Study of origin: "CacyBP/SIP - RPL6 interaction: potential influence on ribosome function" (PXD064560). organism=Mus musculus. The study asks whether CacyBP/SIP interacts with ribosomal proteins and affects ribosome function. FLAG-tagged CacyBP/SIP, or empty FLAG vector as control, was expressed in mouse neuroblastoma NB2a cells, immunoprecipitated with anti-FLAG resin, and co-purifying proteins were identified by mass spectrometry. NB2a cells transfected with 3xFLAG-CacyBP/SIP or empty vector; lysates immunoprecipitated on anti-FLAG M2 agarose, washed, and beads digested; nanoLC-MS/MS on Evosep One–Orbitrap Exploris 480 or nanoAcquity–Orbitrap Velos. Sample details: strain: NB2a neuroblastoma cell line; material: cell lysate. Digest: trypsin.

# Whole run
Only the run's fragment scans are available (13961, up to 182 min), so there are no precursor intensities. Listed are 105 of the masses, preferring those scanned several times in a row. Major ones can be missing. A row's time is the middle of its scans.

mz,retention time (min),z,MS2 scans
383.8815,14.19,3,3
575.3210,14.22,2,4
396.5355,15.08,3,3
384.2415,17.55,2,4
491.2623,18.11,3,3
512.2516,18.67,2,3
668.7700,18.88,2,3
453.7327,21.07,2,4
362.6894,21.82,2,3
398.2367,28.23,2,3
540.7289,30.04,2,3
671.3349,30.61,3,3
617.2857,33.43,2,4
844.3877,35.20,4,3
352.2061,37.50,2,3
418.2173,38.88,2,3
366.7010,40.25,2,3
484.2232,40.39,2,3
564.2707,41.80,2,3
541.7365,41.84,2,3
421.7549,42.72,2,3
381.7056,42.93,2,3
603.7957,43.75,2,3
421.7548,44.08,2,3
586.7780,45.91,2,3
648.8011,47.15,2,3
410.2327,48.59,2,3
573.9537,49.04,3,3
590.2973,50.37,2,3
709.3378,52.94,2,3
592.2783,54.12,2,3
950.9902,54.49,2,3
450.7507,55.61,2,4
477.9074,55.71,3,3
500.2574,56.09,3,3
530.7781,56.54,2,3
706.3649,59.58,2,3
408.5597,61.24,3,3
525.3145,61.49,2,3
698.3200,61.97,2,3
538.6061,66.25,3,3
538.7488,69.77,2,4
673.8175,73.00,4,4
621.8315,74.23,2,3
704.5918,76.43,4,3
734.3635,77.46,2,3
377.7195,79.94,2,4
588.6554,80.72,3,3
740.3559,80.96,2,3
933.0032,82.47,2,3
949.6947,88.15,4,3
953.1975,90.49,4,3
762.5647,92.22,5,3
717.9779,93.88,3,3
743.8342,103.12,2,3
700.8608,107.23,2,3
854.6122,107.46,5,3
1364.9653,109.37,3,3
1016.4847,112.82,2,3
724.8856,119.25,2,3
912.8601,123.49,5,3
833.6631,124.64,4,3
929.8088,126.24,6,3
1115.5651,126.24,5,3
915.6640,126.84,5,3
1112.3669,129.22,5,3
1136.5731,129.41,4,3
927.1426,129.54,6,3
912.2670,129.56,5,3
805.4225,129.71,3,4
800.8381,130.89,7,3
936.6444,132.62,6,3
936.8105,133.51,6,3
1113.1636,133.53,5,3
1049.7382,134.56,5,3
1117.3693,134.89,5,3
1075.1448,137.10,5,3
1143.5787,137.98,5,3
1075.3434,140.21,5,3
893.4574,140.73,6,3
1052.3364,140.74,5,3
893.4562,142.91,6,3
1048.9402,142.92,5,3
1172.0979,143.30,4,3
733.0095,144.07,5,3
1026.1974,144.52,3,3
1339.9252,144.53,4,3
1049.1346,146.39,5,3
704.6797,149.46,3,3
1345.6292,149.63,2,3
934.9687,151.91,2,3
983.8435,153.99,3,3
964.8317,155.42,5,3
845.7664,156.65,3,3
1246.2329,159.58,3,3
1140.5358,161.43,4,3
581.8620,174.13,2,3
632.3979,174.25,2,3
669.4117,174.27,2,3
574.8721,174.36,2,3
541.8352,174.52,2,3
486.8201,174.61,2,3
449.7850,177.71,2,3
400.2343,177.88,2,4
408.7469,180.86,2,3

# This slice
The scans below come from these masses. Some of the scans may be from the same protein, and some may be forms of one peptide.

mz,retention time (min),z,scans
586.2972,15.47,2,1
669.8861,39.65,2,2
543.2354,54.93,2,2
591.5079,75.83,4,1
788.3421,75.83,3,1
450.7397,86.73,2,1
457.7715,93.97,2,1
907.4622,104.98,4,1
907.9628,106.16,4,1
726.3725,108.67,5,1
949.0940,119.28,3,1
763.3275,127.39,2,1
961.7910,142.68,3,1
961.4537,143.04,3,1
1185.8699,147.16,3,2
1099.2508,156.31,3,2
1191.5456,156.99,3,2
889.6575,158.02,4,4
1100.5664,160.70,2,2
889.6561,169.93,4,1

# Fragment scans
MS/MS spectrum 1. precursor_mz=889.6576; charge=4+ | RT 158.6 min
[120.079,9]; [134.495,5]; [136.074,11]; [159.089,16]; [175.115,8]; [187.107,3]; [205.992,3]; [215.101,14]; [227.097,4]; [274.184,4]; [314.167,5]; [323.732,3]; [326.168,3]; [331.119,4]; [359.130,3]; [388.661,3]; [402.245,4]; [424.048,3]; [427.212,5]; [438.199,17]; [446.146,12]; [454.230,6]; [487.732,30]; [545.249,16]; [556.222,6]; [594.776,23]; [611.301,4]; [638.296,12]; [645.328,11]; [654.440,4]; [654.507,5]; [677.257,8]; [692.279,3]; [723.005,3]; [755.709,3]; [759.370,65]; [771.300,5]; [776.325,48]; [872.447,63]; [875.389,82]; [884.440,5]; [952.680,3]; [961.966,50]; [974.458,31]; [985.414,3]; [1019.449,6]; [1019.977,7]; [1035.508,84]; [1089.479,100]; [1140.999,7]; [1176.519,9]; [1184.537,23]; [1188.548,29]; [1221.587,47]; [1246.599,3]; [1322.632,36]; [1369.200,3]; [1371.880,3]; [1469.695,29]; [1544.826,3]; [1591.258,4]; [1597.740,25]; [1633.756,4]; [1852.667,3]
Best hit: TPEVTC(mmts)VVVDVSQDDPEVQFTWYINNEQVR
Posterior probability: 85%
Runners-up: PTEVTC(mmts)VVVDVSQDDPEVQFTWYINNEQVR - 10%
Assigned peaks (first sequence):
mz,ion
120.079,immonium F
136.074,immonium Y
159.089,immonium W
175.115,y1
187.107,internal-VS
215.101,internal-VD
274.184,y2
314.167,y5-18(2+)
326.168,internal-PEV
331.119,internal-SQD
402.245,y3
427.212,b4
446.146,internal-SQDD
611.301,y9(2+)
645.328,y5
677.257,b6
759.370,y6
776.325,b7
872.447,y7
875.389,b8
961.966,y15(2+)
974.458,b9
1035.508,y8
1089.479,b10
1140.999,y18(2+)
1184.537,y19(2+)
1188.548,b11
1221.587,y9
1322.632,y10
1469.695,y11
1597.740,y12

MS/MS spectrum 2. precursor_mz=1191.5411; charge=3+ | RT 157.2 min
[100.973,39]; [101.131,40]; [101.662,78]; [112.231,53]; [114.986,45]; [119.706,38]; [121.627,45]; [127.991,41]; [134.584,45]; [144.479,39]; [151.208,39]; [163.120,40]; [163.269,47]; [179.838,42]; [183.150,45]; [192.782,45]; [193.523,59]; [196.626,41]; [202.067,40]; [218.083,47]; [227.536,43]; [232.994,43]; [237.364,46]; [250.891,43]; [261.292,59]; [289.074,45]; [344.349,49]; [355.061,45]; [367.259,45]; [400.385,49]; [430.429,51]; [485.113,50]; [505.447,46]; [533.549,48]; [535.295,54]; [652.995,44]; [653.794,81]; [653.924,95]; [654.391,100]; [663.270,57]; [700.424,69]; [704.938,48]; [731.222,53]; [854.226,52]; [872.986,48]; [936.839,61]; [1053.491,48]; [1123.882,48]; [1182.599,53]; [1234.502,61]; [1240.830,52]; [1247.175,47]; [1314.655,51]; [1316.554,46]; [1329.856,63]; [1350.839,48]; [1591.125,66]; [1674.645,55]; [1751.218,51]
Best hit: no peptide assigned

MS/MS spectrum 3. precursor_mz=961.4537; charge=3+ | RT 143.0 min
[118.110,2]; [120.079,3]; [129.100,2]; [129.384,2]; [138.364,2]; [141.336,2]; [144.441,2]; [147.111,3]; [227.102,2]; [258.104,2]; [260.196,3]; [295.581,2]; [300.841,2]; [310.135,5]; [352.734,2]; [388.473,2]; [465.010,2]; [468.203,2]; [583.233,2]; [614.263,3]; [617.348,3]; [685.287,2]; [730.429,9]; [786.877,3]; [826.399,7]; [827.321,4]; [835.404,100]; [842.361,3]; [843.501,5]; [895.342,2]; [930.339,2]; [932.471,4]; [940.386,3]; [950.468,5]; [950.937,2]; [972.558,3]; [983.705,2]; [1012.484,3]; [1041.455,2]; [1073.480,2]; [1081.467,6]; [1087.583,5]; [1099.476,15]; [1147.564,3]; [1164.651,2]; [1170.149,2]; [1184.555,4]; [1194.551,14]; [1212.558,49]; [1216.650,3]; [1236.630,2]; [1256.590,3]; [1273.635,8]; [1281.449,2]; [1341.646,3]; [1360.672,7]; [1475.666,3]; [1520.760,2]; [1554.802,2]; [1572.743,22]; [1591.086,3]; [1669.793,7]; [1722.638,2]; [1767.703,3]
Best hit: EAGLDITHIC(mmts)LPPDSGEDEIIDEILK isolated at M+1
Posterior probability: 99%
Runners-up: -
From: Monofunctional C1-tetrahydrofolate synthase, mitochondrial (Mthfd1l, Q3V3R1)
Assigned peaks:
mz,ion
129.100,y1-18
147.111,y1
258.104,b3
260.196,y2
310.135,internal-PPD
468.203,b5-18
583.233,internal-PPDSGE
617.348,y5
730.429,y6
786.877,y14(2+)
826.399,y15-18(2+)
835.404,y15(2+)
843.501,y7
932.471,b9-18
950.468,b9
972.558,y8
1081.467,b10-18
1087.583,y9
1099.476,b10
1194.551,b11-18
1212.558,b11
1256.590,y11-17
1273.635,y11
1360.672,y12
1572.743,y14
1669.793,y15

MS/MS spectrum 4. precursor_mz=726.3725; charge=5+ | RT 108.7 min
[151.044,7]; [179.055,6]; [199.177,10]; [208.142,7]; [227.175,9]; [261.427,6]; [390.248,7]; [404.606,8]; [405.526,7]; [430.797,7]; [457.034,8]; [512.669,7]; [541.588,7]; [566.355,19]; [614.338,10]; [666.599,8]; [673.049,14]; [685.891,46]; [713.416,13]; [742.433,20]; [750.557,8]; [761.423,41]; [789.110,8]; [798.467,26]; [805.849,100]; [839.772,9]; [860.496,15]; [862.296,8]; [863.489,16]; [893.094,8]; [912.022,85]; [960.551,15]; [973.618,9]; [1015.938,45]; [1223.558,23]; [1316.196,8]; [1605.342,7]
Best hit: VDKTVAPSTC(mmts)SKPTC(mmts)PPPELLGGPSVFIFPPKPK isolated at M+1
Posterior probability: 60%
Runners-up: -
Assigned peaks:
mz,ion
199.177,internal-LL-28
227.175,internal-LL
566.355,y5
614.338,b6
673.049,y19(3+)
685.891,y13(2+)
713.416,y6
742.433,y14(2+)
805.849,b15(2+)
863.489,y16(2+)
912.022,y17(2+)
960.551,y18(2+)
1015.938,b19(2+)

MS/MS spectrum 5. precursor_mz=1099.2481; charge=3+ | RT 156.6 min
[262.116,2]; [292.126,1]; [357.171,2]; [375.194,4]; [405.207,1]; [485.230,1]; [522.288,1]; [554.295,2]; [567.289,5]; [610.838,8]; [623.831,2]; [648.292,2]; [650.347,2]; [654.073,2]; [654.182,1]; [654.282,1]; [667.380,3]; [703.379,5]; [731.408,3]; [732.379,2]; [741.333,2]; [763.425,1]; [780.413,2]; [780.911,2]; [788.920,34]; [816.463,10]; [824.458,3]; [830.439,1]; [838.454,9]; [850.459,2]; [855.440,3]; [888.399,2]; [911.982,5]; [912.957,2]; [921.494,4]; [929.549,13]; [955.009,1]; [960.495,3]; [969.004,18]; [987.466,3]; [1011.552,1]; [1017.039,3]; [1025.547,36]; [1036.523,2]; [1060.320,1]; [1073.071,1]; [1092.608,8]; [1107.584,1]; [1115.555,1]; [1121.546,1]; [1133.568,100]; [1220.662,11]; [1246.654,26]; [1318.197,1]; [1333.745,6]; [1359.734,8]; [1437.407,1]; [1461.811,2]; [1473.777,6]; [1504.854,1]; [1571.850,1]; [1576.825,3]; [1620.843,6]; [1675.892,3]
Best hit: LPINHQIIYQLQDVFNLLPDASLQEFVK
Posterior probability: 99%
Runners-up: -
From: 26S proteasome non-ATPase regulatory subunit 7 (Psmd7, P26516)
Assigned peaks:
mz,ion
262.116,internal-FN
292.126,internal-YQ
357.171,internal-LQD
405.207,internal-IYQ
485.230,internal-QLQD
522.288,y4
567.289,y10(2+)
610.838,b10(2+)
623.831,y11(2+)
650.347,y5
667.380,b11(2+)
703.379,b6
731.408,b12(2+)
763.425,y6
780.413,b13-17(2+)
780.911,b13-17(2+) isotope
788.920,b13(2+)
816.463,b7
838.454,b14(2+)
850.459,y7
911.982,b15(2+)
921.494,y8
929.549,b8
960.495,b16-17(2+)
969.004,b16(2+)
1017.039,b17-17(2+)
1025.547,b17(2+)
1036.523,y9
1073.071,b18-18(2+)
1092.608,b9
1115.555,y10-18
1133.568,y10
1220.662,b10
1246.654,y11
1333.745,b11
1359.734,y12
1461.811,b12
1473.777,y13
1576.825,b13
1620.843,y14
1675.892,b14

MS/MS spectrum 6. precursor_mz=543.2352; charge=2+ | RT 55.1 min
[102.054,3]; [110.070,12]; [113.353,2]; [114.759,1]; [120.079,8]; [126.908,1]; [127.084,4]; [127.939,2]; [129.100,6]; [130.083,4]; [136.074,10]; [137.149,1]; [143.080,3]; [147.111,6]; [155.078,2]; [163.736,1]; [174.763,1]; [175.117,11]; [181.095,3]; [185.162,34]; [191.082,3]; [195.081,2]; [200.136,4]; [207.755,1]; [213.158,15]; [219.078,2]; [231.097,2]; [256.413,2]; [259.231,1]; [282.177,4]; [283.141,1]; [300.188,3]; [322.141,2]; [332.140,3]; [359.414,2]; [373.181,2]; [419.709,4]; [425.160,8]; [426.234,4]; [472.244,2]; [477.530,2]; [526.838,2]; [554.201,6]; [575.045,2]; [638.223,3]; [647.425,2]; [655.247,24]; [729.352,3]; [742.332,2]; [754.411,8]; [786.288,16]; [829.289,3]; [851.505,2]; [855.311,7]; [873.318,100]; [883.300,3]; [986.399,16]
Best hit: VLSMTETC(mmts)R
Posterior probability: 99%
Runners-up: -
From: 26S proteasome non-ATPase regulatory subunit 1 (Psmd1, Q3TXS7)
Assigned peaks:
mz,ion
102.054,immonium E
175.117,y1
185.162,a2
191.082,internal-SM-28
213.158,b2
219.078,internal-SM
231.097,internal-TE
282.177,b3-18
300.188,b3
332.140,internal-TET
425.160,y3
554.201,y4
638.223,y5-17
655.247,y5
786.288,y6
855.311,y7-18
873.318,y7
986.399,y8

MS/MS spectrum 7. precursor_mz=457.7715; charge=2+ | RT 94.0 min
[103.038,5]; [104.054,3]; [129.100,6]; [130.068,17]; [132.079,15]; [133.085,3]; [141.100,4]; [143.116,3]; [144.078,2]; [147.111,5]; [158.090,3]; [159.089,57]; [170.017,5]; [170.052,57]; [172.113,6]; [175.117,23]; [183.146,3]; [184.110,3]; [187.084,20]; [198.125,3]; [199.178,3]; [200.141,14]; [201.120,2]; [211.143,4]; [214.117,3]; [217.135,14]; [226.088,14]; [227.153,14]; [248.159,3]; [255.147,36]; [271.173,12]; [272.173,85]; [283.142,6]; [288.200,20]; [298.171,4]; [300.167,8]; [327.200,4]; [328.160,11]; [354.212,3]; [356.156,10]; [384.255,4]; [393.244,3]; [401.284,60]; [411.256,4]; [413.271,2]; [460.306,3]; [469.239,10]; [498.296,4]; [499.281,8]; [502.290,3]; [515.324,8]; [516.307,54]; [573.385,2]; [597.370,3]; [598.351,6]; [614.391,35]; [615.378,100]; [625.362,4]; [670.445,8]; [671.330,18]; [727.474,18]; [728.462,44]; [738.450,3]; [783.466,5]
Best hit: WLDVLIR
Posterior probability: 80%
Runners-up: WLVDLIR - 15%
From: Phosphatidylinositol 3,4,5-trisphosphate-dependent Rac exchanger 1 protein (Prex1, B2RXQ5), if the peptide is right
Assigned peaks (first sequence):
mz,ion
158.090,y1-17
159.089,immonium W
175.117,y1
271.173,y2-17
272.173,a2
288.200,y2
300.167,b2
384.255,y3-17
401.284,y3
597.370,y5-18
598.351,y5-17
615.378,y5
728.462,y6

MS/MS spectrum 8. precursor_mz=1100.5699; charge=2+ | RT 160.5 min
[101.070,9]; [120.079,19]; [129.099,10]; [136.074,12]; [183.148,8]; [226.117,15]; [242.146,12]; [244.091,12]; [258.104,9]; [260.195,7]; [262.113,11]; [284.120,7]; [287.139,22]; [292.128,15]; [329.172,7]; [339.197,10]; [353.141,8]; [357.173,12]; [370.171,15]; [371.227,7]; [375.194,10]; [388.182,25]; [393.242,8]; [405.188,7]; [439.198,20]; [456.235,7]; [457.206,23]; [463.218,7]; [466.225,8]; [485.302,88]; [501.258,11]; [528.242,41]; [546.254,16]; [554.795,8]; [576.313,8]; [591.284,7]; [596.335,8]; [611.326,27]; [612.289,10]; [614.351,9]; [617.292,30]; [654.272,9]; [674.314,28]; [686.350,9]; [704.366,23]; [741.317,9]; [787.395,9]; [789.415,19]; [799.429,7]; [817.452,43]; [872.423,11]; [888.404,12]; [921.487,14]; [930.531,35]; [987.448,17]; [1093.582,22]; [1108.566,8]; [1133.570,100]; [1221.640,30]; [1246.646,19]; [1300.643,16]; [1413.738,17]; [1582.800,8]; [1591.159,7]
Best hit: (ac)-MITSAAGIISLLDEEEPQLK
Posterior probability: 99%
Runners-up: -
From: 26S proteasome non-ATPase regulatory subunit 1 (Psmd1, Q3TXS7)
Assigned peaks:
mz,ion
101.070,immonium Q
129.099,y1-18
242.146,internal-AGI
260.195,y2
287.139,b2
339.197,internal-PQL
370.171,b3-18
371.227,y3-17
388.182,b3
457.206,b4-18
485.302,y4
528.242,b5-18
546.254,b5
596.335,y5-18
614.351,y5
617.292,b6
674.314,b7
787.395,b8
872.423,y7
987.448,y8
1300.643,y11
1413.738,y12

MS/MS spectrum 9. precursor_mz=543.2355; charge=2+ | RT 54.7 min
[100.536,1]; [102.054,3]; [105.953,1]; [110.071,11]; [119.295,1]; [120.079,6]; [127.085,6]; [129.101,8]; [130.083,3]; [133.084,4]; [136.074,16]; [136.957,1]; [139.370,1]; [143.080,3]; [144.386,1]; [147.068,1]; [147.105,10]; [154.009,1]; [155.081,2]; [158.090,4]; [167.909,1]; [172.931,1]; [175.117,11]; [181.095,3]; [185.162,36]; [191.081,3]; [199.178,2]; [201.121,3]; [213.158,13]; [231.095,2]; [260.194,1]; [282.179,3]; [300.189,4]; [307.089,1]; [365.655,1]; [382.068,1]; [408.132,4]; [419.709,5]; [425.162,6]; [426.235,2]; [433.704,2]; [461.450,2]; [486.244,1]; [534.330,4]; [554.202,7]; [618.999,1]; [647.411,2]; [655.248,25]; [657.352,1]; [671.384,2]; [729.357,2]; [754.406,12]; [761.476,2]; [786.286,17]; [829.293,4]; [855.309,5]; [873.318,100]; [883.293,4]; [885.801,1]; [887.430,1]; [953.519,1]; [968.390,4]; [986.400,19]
The same precursor as scan 6 and at about the same time. Shared peaks include scan 6's b3, y1, y3, y4, y5, y6, y7 and y8.
Best hit: VLSMTETC(mmts)R
Posterior probability: 99%
Runners-up: -
From: 26S proteasome non-ATPase regulatory subunit 1 (Psmd1, Q3TXS7)
Assigned peaks:
mz,ion
102.054,immonium E
158.090,y1-17
175.117,y1
185.162,a2
201.121,internal-LS
213.158,b2
231.095,internal-TE
282.179,b3-18
300.189,b3
307.089,y2-17
408.132,y3-17
425.162,y3
554.202,y4
655.248,y5
786.286,y6
855.309,y7-18
873.318,y7
968.390,y8-18
986.400,y8

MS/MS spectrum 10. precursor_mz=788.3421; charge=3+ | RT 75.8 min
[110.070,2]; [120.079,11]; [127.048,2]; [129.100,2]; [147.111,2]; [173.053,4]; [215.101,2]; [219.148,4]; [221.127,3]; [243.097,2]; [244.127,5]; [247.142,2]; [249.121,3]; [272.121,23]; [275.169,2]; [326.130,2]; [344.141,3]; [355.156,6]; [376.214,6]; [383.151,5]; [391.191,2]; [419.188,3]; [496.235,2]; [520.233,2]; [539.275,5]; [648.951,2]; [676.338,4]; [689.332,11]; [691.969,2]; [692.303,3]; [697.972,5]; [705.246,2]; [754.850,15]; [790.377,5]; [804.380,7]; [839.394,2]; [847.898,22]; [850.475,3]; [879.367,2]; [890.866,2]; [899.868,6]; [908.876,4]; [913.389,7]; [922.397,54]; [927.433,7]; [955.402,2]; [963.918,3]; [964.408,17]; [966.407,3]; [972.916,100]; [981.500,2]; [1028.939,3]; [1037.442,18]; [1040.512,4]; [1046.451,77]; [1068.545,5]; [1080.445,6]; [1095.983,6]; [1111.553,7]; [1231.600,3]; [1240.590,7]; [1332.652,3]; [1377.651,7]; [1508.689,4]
Best hit: GDVFTC(mmts)SVMHEALHNHYTQK
Posterior probability: 99%
Runners-up: -
Assigned peaks:
mz,ion
110.070,immonium H
120.079,immonium F
129.100,y1-18
147.111,y1
173.053,b2
215.101,internal-DV
219.148,internal-VF-28
221.127,internal-FT-28
244.127,a3
247.142,internal-VF
249.121,internal-FT
272.121,b3
275.169,y2
376.214,y3
391.191,a4
419.188,b4
520.233,b5
539.275,y4
676.338,y5
689.332,y11(2+)
697.972,y17(3+)
754.850,y12(2+)
790.377,y6
804.380,y13(2+)
839.394,y14-17(2+)
847.898,y14(2+)
913.389,y15-18(2+)
922.397,y15(2+)
927.433,y7
963.918,y16-18(2+)
964.408,y16-17(2+)
972.916,y16(2+)
1037.442,y17-18(2+)
1040.512,y8
1046.451,y17(2+)
1095.983,y18(2+)
1111.553,y9
1240.590,y10
1377.651,y11
1508.689,y12

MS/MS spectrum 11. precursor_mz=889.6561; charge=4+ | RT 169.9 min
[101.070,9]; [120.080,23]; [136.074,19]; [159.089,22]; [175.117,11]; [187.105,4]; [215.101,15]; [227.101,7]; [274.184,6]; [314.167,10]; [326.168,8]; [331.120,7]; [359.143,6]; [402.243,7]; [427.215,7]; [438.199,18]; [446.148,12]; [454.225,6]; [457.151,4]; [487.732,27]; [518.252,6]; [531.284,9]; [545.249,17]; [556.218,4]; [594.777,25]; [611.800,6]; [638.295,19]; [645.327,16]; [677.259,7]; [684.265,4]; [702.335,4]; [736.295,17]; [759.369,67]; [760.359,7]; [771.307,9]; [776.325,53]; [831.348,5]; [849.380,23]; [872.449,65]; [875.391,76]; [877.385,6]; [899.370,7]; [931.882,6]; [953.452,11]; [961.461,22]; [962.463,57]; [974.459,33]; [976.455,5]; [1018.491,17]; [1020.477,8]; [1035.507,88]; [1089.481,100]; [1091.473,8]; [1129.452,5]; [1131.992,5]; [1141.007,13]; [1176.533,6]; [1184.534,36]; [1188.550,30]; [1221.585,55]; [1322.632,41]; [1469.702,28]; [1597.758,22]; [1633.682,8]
The same precursor as scan 1, but 11 min later. The peaks in common include scan 1's y7, y8, y9, y10, y11, y12, y18(2+) and y19(2+).
Best hit: TPEVTC(mmts)VVVDVSQDDPEVQFTWYINNEQVR
Posterior probability: 90%
Runners-up: PTEVTC(mmts)VVVDVSQDDPEVQFTWYINNEQVR - 10%
Assigned peaks (first sequence):
mz,ion
101.070,immonium Q
120.080,immonium F
136.074,immonium Y
159.089,immonium W
175.117,y1
187.105,internal-VS
215.101,internal-VD
227.101,internal-PE
274.184,y2
314.167,internal-VVD
326.168,internal-PEV
331.120,internal-SQD
402.243,y3
427.215,b4
446.148,internal-SQDD
454.225,internal-PEVQ
457.151,internal-DDPE
518.252,y8(2+)
531.284,y4
645.327,y5
677.259,b6
702.335,internal-PEVQFT
759.369,y6
776.325,b7
872.449,y7
875.391,b8
953.452,y15-17(2+)
974.459,b9
1018.491,y8-17
1035.507,y8
1089.481,b10
1141.007,y18(2+)
1184.534,y19(2+)
1188.550,b11
1221.585,y9
1322.632,y10
1469.702,y11
1597.758,y12
1633.682,b15

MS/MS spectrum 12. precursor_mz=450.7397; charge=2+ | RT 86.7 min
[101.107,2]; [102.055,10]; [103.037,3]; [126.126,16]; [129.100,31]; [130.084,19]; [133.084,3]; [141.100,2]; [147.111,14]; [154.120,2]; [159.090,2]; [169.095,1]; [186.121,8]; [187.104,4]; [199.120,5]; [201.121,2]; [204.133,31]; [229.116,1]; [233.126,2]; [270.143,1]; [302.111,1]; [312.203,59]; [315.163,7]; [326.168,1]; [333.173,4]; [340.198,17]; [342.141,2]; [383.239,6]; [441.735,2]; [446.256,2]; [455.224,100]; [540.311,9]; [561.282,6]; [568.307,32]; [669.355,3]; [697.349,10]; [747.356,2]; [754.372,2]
Best hit: GPKGDLGEK
Posterior probability: 60%
Runners-up: GPKGDLEGK - 30%
From: Collagen alpha-1(IX) chain (Col9a1, Q05722), if the peptide is right
Assigned peaks (first sequence):
mz,ion
101.107,immonium K
102.055,immonium E
129.100,y1-18
130.084,y1-17
147.111,y1
186.121,internal-KG
201.121,internal-DL-28
229.116,internal-DL
312.203,a4
315.163,y3-18
333.173,y3
340.198,b4
441.735,p-18(2+)
446.256,y4
455.224,b5
540.311,a6
561.282,y5
568.307,b6
754.372,b8

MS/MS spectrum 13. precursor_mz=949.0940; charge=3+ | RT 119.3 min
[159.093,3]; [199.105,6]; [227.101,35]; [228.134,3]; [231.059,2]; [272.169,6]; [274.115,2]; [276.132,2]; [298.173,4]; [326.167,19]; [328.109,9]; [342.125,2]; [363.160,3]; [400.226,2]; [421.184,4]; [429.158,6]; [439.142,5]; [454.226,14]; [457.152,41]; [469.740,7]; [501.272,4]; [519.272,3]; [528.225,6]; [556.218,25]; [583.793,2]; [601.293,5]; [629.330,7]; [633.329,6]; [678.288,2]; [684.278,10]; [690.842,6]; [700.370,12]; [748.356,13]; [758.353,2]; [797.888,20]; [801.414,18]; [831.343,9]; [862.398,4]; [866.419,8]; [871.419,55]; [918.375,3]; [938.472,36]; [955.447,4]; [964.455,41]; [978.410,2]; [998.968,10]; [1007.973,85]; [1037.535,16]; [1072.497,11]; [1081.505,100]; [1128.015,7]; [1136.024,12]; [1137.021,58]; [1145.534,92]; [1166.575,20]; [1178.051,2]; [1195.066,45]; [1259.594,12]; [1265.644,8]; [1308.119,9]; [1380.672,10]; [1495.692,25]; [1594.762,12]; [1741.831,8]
Best hit: DDPEVQFSWFVDDVEVHTAQTQPR
Posterior probability: 99%
Runners-up: -
From: Ig gamma-1 chain C region, membrane-bound form (Ighg1, P01869)
Assigned peaks:
mz,ion
159.093,immonium W
199.105,internal-PE-28
227.101,internal-PE
228.134,internal-VQ
231.059,b2
272.169,y2
274.115,internal-SW
276.132,internal-QF
326.167,internal-PEV
328.109,b3
342.125,internal-DPE
363.160,internal-QFS
400.226,y3
421.184,internal-FSW
429.158,a4
439.142,b4-18
454.226,internal-PEVQ
457.152,b4
469.740,y8(2+)
501.272,y4
519.272,y9(2+)
528.225,a5
556.218,b5
583.793,y10(2+)
601.293,internal-PEVQF
629.330,y5
633.329,y11(2+)
684.278,b6
690.842,y12(2+)
700.370,y6
748.356,y13(2+)
797.888,y14(2+)
801.414,y7
831.343,b7
871.419,y15(2+)
918.375,b8
938.472,y8
955.447,y16-18(2+)
964.455,y16(2+)
998.968,y17-18(2+)
1007.973,y17(2+)
1037.535,y9
1072.497,y18-18(2+)
1081.505,y18(2+)
1137.021,y19-17(2+)
1145.534,y19(2+)
1166.575,y10
1195.066,y20(2+)
1259.594,y21(2+)
1265.644,y11
1308.119,y22(2+)
1380.672,y12
1495.692,y13
1594.762,y14
1741.831,y15

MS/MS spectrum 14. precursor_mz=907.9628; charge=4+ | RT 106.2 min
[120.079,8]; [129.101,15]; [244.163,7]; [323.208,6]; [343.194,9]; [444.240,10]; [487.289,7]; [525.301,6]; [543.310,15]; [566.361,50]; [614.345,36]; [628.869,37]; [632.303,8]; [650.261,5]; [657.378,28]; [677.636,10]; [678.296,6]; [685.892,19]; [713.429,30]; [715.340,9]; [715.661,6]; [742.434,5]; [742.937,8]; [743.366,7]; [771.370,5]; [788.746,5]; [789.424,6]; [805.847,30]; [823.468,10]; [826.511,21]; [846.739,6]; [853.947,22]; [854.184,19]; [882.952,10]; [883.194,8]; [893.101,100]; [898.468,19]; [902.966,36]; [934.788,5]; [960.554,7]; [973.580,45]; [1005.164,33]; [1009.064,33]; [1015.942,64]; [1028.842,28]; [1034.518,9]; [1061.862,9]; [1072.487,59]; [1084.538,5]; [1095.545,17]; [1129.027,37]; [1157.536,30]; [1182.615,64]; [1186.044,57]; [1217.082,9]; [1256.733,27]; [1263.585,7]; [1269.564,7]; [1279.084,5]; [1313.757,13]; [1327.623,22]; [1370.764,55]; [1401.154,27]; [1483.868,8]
Best hit: VDKTVAPSTC(mmts)SKPTC(mmts)PPPELLGGPSVFIFPPKPK isolated at M+2
Posterior probability: 99%
Runners-up: -
Assigned peaks:
mz,ion
120.079,immonium F
129.101,y1-18
244.163,y2
343.194,b3
444.240,b4
487.289,y8(2+)
525.301,b5-18
543.310,b5
566.361,y5
614.345,b6
628.869,y11(2+)
632.303,b12(2+)
650.261,internal-PSTC(mmts)SK
657.378,y12(2+)
677.636,b19(3+)
685.892,y13(2+)
713.429,y6
715.340,b20(3+)
742.434,y14(2+)
742.937,y14(2+) isotope
788.746,y22(3+)
805.847,b15(2+)
826.511,y7
902.966,p-18(4+)
960.554,y18(2+)
973.580,y8
1005.164,y28(3+)
1009.064,y19(2+)
1015.942,b19(2+)
1028.842,y29(3+)
1061.862,y30(3+)
1072.487,b20(2+)
1095.545,y31(3+)
1129.027,b21(2+)
1157.536,b22(2+)
1182.615,y22(2+)
1186.044,b23(2+)
1256.733,y11
1263.585,b12
1269.564,b25-17(2+)
1313.757,y12
1327.623,b26(2+)
1370.764,y13
1401.154,b27(2+)
1483.868,y14

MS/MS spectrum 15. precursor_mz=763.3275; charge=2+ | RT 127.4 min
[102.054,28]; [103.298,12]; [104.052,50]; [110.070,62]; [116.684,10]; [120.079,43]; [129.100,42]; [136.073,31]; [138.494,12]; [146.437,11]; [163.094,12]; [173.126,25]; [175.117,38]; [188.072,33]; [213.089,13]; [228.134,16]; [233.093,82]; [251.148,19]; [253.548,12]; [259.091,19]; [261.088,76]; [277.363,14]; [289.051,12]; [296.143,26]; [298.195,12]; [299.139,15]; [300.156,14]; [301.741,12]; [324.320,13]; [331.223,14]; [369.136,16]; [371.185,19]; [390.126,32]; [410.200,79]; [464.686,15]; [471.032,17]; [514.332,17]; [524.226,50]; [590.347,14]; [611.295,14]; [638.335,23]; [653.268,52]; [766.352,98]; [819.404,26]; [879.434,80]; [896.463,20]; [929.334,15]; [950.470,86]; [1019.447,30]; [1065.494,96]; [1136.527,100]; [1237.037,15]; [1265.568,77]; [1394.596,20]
Best hit: MEEADALIESLC(mmts)R
Posterior probability: 99%
Runners-up: -
From: 26S proteasome non-ATPase regulatory subunit 1 (Psmd1, Q3TXS7)
Assigned peaks:
mz,ion
102.054,immonium E
104.052,immonium M
175.117,y1
233.093,a2
259.091,internal-EE
261.088,b2
371.185,internal-ADAL
390.126,b3
524.226,y4
653.268,y5
766.352,y6
879.434,y7
950.470,y8
1065.494,y9
1136.527,y10
1265.568,y11
1394.596,y12

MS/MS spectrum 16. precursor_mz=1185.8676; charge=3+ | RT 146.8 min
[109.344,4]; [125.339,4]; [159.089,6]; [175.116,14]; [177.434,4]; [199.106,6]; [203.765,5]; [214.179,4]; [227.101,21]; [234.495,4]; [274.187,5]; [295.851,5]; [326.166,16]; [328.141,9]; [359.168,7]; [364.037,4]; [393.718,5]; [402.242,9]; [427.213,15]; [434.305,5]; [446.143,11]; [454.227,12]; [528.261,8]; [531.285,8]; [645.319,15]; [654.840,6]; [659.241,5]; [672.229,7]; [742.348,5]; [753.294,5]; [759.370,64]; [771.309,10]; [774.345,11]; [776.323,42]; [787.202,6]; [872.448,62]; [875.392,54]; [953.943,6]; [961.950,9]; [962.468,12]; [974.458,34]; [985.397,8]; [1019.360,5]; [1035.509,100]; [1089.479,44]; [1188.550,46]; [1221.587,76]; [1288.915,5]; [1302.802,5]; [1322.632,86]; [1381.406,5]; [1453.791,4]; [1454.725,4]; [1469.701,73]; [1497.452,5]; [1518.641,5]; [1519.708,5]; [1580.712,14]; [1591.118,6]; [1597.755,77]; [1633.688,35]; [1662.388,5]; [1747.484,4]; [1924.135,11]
Same neutral mass as scan 11, at another charge, but 23 min earlier. Shared peaks include that scan's y5, y6, y7, y8, y9, y10, y11 and y12.
Best hit: TPEVTC(mmts)VVVDVSQDDPEVQFTWYINNEQVR
Posterior probability: 99%
Runners-up: -
Assigned peaks:
mz,ion
159.089,immonium W
175.116,y1
199.106,b2
227.101,internal-PE
274.187,y2
326.166,internal-PEV
402.242,y3
427.213,b4
454.227,internal-PEVQ
528.261,b5
531.285,y4
645.319,y5
659.241,b6-18
759.370,y6
776.323,b7
872.448,y7
875.392,b8
974.458,b9
1035.509,y8
1089.479,b10
1188.550,b11
1221.587,y9
1322.632,y10
1469.701,y11
1597.755,y12
1633.688,b15

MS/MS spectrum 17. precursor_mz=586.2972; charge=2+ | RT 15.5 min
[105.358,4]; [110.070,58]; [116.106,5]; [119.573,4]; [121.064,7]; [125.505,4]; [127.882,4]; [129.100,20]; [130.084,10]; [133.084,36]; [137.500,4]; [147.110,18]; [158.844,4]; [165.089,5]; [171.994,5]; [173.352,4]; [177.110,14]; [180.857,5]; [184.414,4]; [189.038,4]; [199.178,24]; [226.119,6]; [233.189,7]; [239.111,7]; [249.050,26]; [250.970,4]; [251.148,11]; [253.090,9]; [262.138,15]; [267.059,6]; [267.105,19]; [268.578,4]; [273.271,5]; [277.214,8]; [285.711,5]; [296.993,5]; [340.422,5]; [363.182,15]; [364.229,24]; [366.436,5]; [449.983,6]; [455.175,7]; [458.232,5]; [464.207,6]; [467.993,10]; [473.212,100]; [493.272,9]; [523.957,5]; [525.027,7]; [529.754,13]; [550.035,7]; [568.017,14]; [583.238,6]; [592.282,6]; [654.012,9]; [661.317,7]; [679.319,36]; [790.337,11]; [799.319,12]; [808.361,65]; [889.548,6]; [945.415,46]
Best hit: ILHESTQTDK
Posterior probability: 99%
Runners-up: -
From: Monofunctional C1-tetrahydrofolate synthase, mitochondrial (Mthfd1l, Q3V3R1)
Assigned peaks:
mz,ion
110.070,immonium H
129.100,y1-18
130.084,y1-17
147.110,y1
199.178,a2
239.111,internal-HE-28
251.148,internal-LH
262.138,y2
267.105,internal-HE
363.182,y3
364.229,b3
464.207,y8-18(2+)
473.212,y8(2+)
493.272,b4
529.754,y9(2+)
592.282,y5
661.317,y6-18
679.319,y6
808.361,y7
945.415,y8

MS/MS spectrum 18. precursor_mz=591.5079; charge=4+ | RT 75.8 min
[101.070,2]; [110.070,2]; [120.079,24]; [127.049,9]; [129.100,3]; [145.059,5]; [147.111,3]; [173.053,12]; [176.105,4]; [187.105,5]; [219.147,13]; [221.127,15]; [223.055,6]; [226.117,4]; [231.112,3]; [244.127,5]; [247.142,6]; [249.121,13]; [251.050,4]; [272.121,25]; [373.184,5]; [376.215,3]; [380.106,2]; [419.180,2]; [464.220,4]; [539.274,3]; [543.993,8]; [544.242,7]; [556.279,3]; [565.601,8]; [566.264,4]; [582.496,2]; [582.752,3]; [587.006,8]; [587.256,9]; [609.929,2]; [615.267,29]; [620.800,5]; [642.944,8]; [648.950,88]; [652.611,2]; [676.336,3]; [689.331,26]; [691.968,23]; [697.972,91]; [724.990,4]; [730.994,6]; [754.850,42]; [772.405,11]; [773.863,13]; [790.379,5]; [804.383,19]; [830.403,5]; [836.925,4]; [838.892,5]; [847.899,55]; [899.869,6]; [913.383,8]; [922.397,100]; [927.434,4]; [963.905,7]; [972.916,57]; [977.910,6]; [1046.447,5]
Same neutral mass as scan 10, in a different charge state and at about the same time. Recurring here: that scan's y11(2+), y12(2+), y13(2+), y14(2+), y15(2+), y16(2+), y17(2+) and y17(3+).
Best hit: GDVFTC(mmts)SVMHEALHNHYTQK
Posterior probability: 99%
Runners-up: -
Assigned peaks:
mz,ion
101.070,immonium Q
110.070,immonium H
120.079,immonium F
129.100,y1-18
145.059,a2
147.111,y1
173.053,b2
187.105,internal-SV
219.147,internal-VF-28
221.127,internal-FT-28
223.055,internal-TC(mmts)-28
226.117,y5(3+)
231.112,internal-VM
244.127,a3
247.142,internal-VF
249.121,internal-FT
251.050,internal-TC(mmts)
272.121,b3
376.215,y3
464.220,y7(2+)
539.274,y4
556.279,y9(2+)
565.601,y14(3+)
587.006,p-18(4+)
587.256,p-17(4+)
615.267,y15(3+)
620.800,y10(2+)
648.950,y16(3+)
676.336,y5
689.331,y11(2+)
697.972,y17(3+)
730.994,y18(3+)
754.850,y12(2+)
790.379,y6
804.383,y13(2+)
838.892,y14-18(2+)
847.899,y14(2+)
913.383,y15-18(2+)
922.397,y15(2+)
927.434,y7
963.905,y16-18(2+)
972.916,y16(2+)
1046.447,y17(2+)

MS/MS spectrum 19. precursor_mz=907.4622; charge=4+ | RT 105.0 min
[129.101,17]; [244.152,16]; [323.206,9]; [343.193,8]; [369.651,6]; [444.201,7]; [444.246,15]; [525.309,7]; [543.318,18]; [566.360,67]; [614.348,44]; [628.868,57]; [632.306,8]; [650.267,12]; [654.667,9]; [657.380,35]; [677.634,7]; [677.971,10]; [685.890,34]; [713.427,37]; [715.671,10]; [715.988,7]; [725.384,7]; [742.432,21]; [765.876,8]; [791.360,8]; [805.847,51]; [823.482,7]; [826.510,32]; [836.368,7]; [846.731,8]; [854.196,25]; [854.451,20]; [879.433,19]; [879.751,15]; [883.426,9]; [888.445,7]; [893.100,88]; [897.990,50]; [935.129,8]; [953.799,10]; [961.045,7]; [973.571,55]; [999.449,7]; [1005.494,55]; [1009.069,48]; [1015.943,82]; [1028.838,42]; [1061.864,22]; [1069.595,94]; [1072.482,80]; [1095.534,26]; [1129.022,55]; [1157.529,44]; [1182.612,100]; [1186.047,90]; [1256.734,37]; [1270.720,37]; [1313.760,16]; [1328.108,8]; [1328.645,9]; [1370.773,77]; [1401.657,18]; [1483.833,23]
Best hit: VDKTVAPSTC(mmts)SKPTC(mmts)PPPELLGGPSVFIFPPKPK
Posterior probability: 90%
Runners-up: -
Assigned peaks:
mz,ion
129.101,y1-18
323.206,internal-PPK
343.193,b3
444.246,b4
525.309,b5-18
543.318,b5
566.360,y5
614.348,b6
628.868,y11(2+)
632.306,b12(2+)
657.380,y12(2+)
677.634,b19(3+)
677.971,b19(3+) isotope
685.890,y13(2+)
713.427,y6
742.432,y14(2+)
805.847,b15(2+)
826.510,y7
973.571,y8
1009.069,y19(2+)
1015.943,b19(2+)
1028.838,y29(3+)
1061.864,y30(3+)
1072.482,b20(2+)
1095.534,y31(3+)
1129.022,b21(2+)
1157.529,b22(2+)
1182.612,y22(2+)
1186.047,b23(2+)
1256.734,y11
1313.760,y12
1370.773,y13
1483.833,y14

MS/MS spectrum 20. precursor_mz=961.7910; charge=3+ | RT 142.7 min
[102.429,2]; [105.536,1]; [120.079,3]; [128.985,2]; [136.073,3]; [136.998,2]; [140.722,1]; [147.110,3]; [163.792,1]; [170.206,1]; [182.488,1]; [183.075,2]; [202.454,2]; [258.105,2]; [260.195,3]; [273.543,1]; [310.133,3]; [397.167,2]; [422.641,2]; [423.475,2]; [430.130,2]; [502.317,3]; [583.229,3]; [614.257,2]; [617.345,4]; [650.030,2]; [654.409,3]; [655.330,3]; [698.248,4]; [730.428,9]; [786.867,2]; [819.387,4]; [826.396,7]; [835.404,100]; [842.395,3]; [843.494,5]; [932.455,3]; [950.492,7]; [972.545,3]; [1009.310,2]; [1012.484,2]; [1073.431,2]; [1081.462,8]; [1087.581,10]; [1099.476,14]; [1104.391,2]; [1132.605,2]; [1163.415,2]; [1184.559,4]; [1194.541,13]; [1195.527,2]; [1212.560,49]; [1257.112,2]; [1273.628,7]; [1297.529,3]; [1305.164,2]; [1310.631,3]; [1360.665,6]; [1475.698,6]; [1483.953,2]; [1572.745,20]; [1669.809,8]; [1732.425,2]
Best hit: EAGLDITHIC(mmts)LPPDSGEDEIIDEILK isolated at M+2
Posterior probability: 99%
Runners-up: -
From: Monofunctional C1-tetrahydrofolate synthase, mitochondrial (Mthfd1l, Q3V3R1)
Assigned peaks:
mz,ion
147.110,y1
183.075,b2-18
258.105,b3
260.195,y2
397.167,internal-PPDS
502.317,y4
583.229,internal-PPDSGE
617.345,y5
730.428,y6
786.867,y14(2+)
819.387,b8-18
826.396,y15-18(2+)
835.404,y15(2+)
843.494,y7
932.455,b9-18
950.492,b9
972.545,y8
1081.462,b10-18
1087.581,y9
1099.476,b10
1184.559,a11
1194.541,b11-18
1212.560,b11
1273.628,y11
1360.665,y12
1475.698,y13
1572.745,y14
1669.809,y15

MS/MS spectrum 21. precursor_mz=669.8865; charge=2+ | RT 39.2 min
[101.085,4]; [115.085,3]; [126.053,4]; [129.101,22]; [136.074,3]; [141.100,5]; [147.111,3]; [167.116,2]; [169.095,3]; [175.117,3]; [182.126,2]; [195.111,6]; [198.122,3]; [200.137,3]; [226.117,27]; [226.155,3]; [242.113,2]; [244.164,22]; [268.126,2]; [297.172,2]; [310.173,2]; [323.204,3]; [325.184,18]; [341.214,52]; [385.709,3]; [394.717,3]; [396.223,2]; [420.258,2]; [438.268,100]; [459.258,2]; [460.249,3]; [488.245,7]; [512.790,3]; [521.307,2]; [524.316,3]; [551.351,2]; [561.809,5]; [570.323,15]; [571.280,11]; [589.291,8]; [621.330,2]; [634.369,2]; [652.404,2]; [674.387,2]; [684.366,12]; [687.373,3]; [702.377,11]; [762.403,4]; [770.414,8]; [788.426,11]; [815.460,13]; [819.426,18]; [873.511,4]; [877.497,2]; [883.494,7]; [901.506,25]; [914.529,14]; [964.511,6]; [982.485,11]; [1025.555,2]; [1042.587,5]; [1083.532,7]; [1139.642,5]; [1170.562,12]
Best hit: KAPQVYTIPPPK
Posterior probability: 99%
Runners-up: -
From: Ig gamma-1 chain C region, membrane-bound form (Ighg1, P01869)
Assigned peaks:
mz,ion
129.101,y1-18
136.074,immonium Y
141.100,internal-AP-28
147.111,y1
167.116,internal-PP-28
169.095,internal-AP
182.126,b2-18
195.111,internal-PP
198.122,internal-PQ-28
200.137,b2
226.117,internal-PQ
226.155,y2-18
244.164,y2
323.204,y3-18
325.184,internal-PQV
341.214,y3
385.709,b7-18(2+)
394.717,b7(2+)
396.223,internal-APQV
420.258,y4-18
438.268,y4
488.245,internal-PQVY
512.790,y9-18(2+)
524.316,b5
551.351,y5
561.809,y10-17(2+)
570.323,y10(2+)
589.291,internal-PQVYT
652.404,y6
687.373,b6
702.377,internal-PQVYTI
770.414,b7-18
788.426,b7
815.460,y7
873.511,a8
883.494,b8-18
901.506,b8
914.529,y8
1025.555,y9-17
1042.587,y9
1139.642,y10

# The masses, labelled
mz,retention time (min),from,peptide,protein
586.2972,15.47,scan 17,ILHESTQTDK,Mthfd1l
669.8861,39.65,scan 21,KAPQVYTIPPPK,Ighg1
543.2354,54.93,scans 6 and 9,VLSMTETC(mmts)R,Psmd1
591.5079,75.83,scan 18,GDVFTC(mmts)SVMHEALHNHYTQK,-
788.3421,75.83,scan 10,GDVFTC(mmts)SVMHEALHNHYTQK,-
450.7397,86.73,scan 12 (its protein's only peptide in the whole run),GPKGDLGEK (uncertain),"Col9a1, if the peptide is right (rests on one peptide)"
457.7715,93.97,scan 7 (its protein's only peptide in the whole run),WLDVLIR (uncertain),"Prex1, if the peptide is right (rests on one peptide)"
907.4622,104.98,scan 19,VDKTVAPSTC(mmts)SKPTC(mmts)PPPELLGGPSVFIFPPKPK,-
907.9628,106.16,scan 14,VDKTVAPSTC(mmts)SKPTC(mmts)PPPELLGGPSVFIFPPKPK isolated at M+2,-
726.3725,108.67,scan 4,VDKTVAPSTC(mmts)SKPTC(mmts)PPPELLGGPSVFIFPPKPK isolated at M+1 (uncertain),-
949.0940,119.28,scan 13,DDPEVQFSWFVDDVEVHTAQTQPR,Ighg1
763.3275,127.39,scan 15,MEEADALIESLC(mmts)R,Psmd1
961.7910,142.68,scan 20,EAGLDITHIC(mmts)LPPDSGEDEIIDEILK isolated at M+2,Mthfd1l
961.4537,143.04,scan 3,EAGLDITHIC(mmts)LPPDSGEDEIIDEILK isolated at M+1,Mthfd1l
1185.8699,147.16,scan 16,TPEVTC(mmts)VVVDVSQDDPEVQFTWYINNEQVR,-
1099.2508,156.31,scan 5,LPINHQIIYQLQDVFNLLPDASLQEFVK,Psmd7
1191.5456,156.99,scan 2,unlabelled,-
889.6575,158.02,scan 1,TPEVTC(mmts)VVVDVSQDDPEVQFTWYINNEQVR,-
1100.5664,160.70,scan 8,(ac)-MITSAAGIISLLDEEEPQLK,Psmd1
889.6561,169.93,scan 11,TPEVTC(mmts)VVVDVSQDDPEVQFTWYINNEQVR,-

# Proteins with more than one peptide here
- Scans 3, 17 and 20: 2 peptides of Monofunctional C1-tetrahydrofolate synthase, mitochondrial (Mthfd1l, Q3V3R1). These scans cover residues 120-145 and 506-515 of its 977 residues.
- Scans 6, 8, 9 and 15: 3 peptides of 26S proteasome non-ATPase regulatory subunit 1 (Psmd1, Q3TXS7). These scans cover residues 1-20, 560-572 and 891-899 of its 953 residues.
- Scans 13 and 21: 2 peptides of Ig gamma-1 chain C region, membrane-bound form (Ighg1, P01869). These scans cover residues 146-169 and 221-232 of its 393 residues.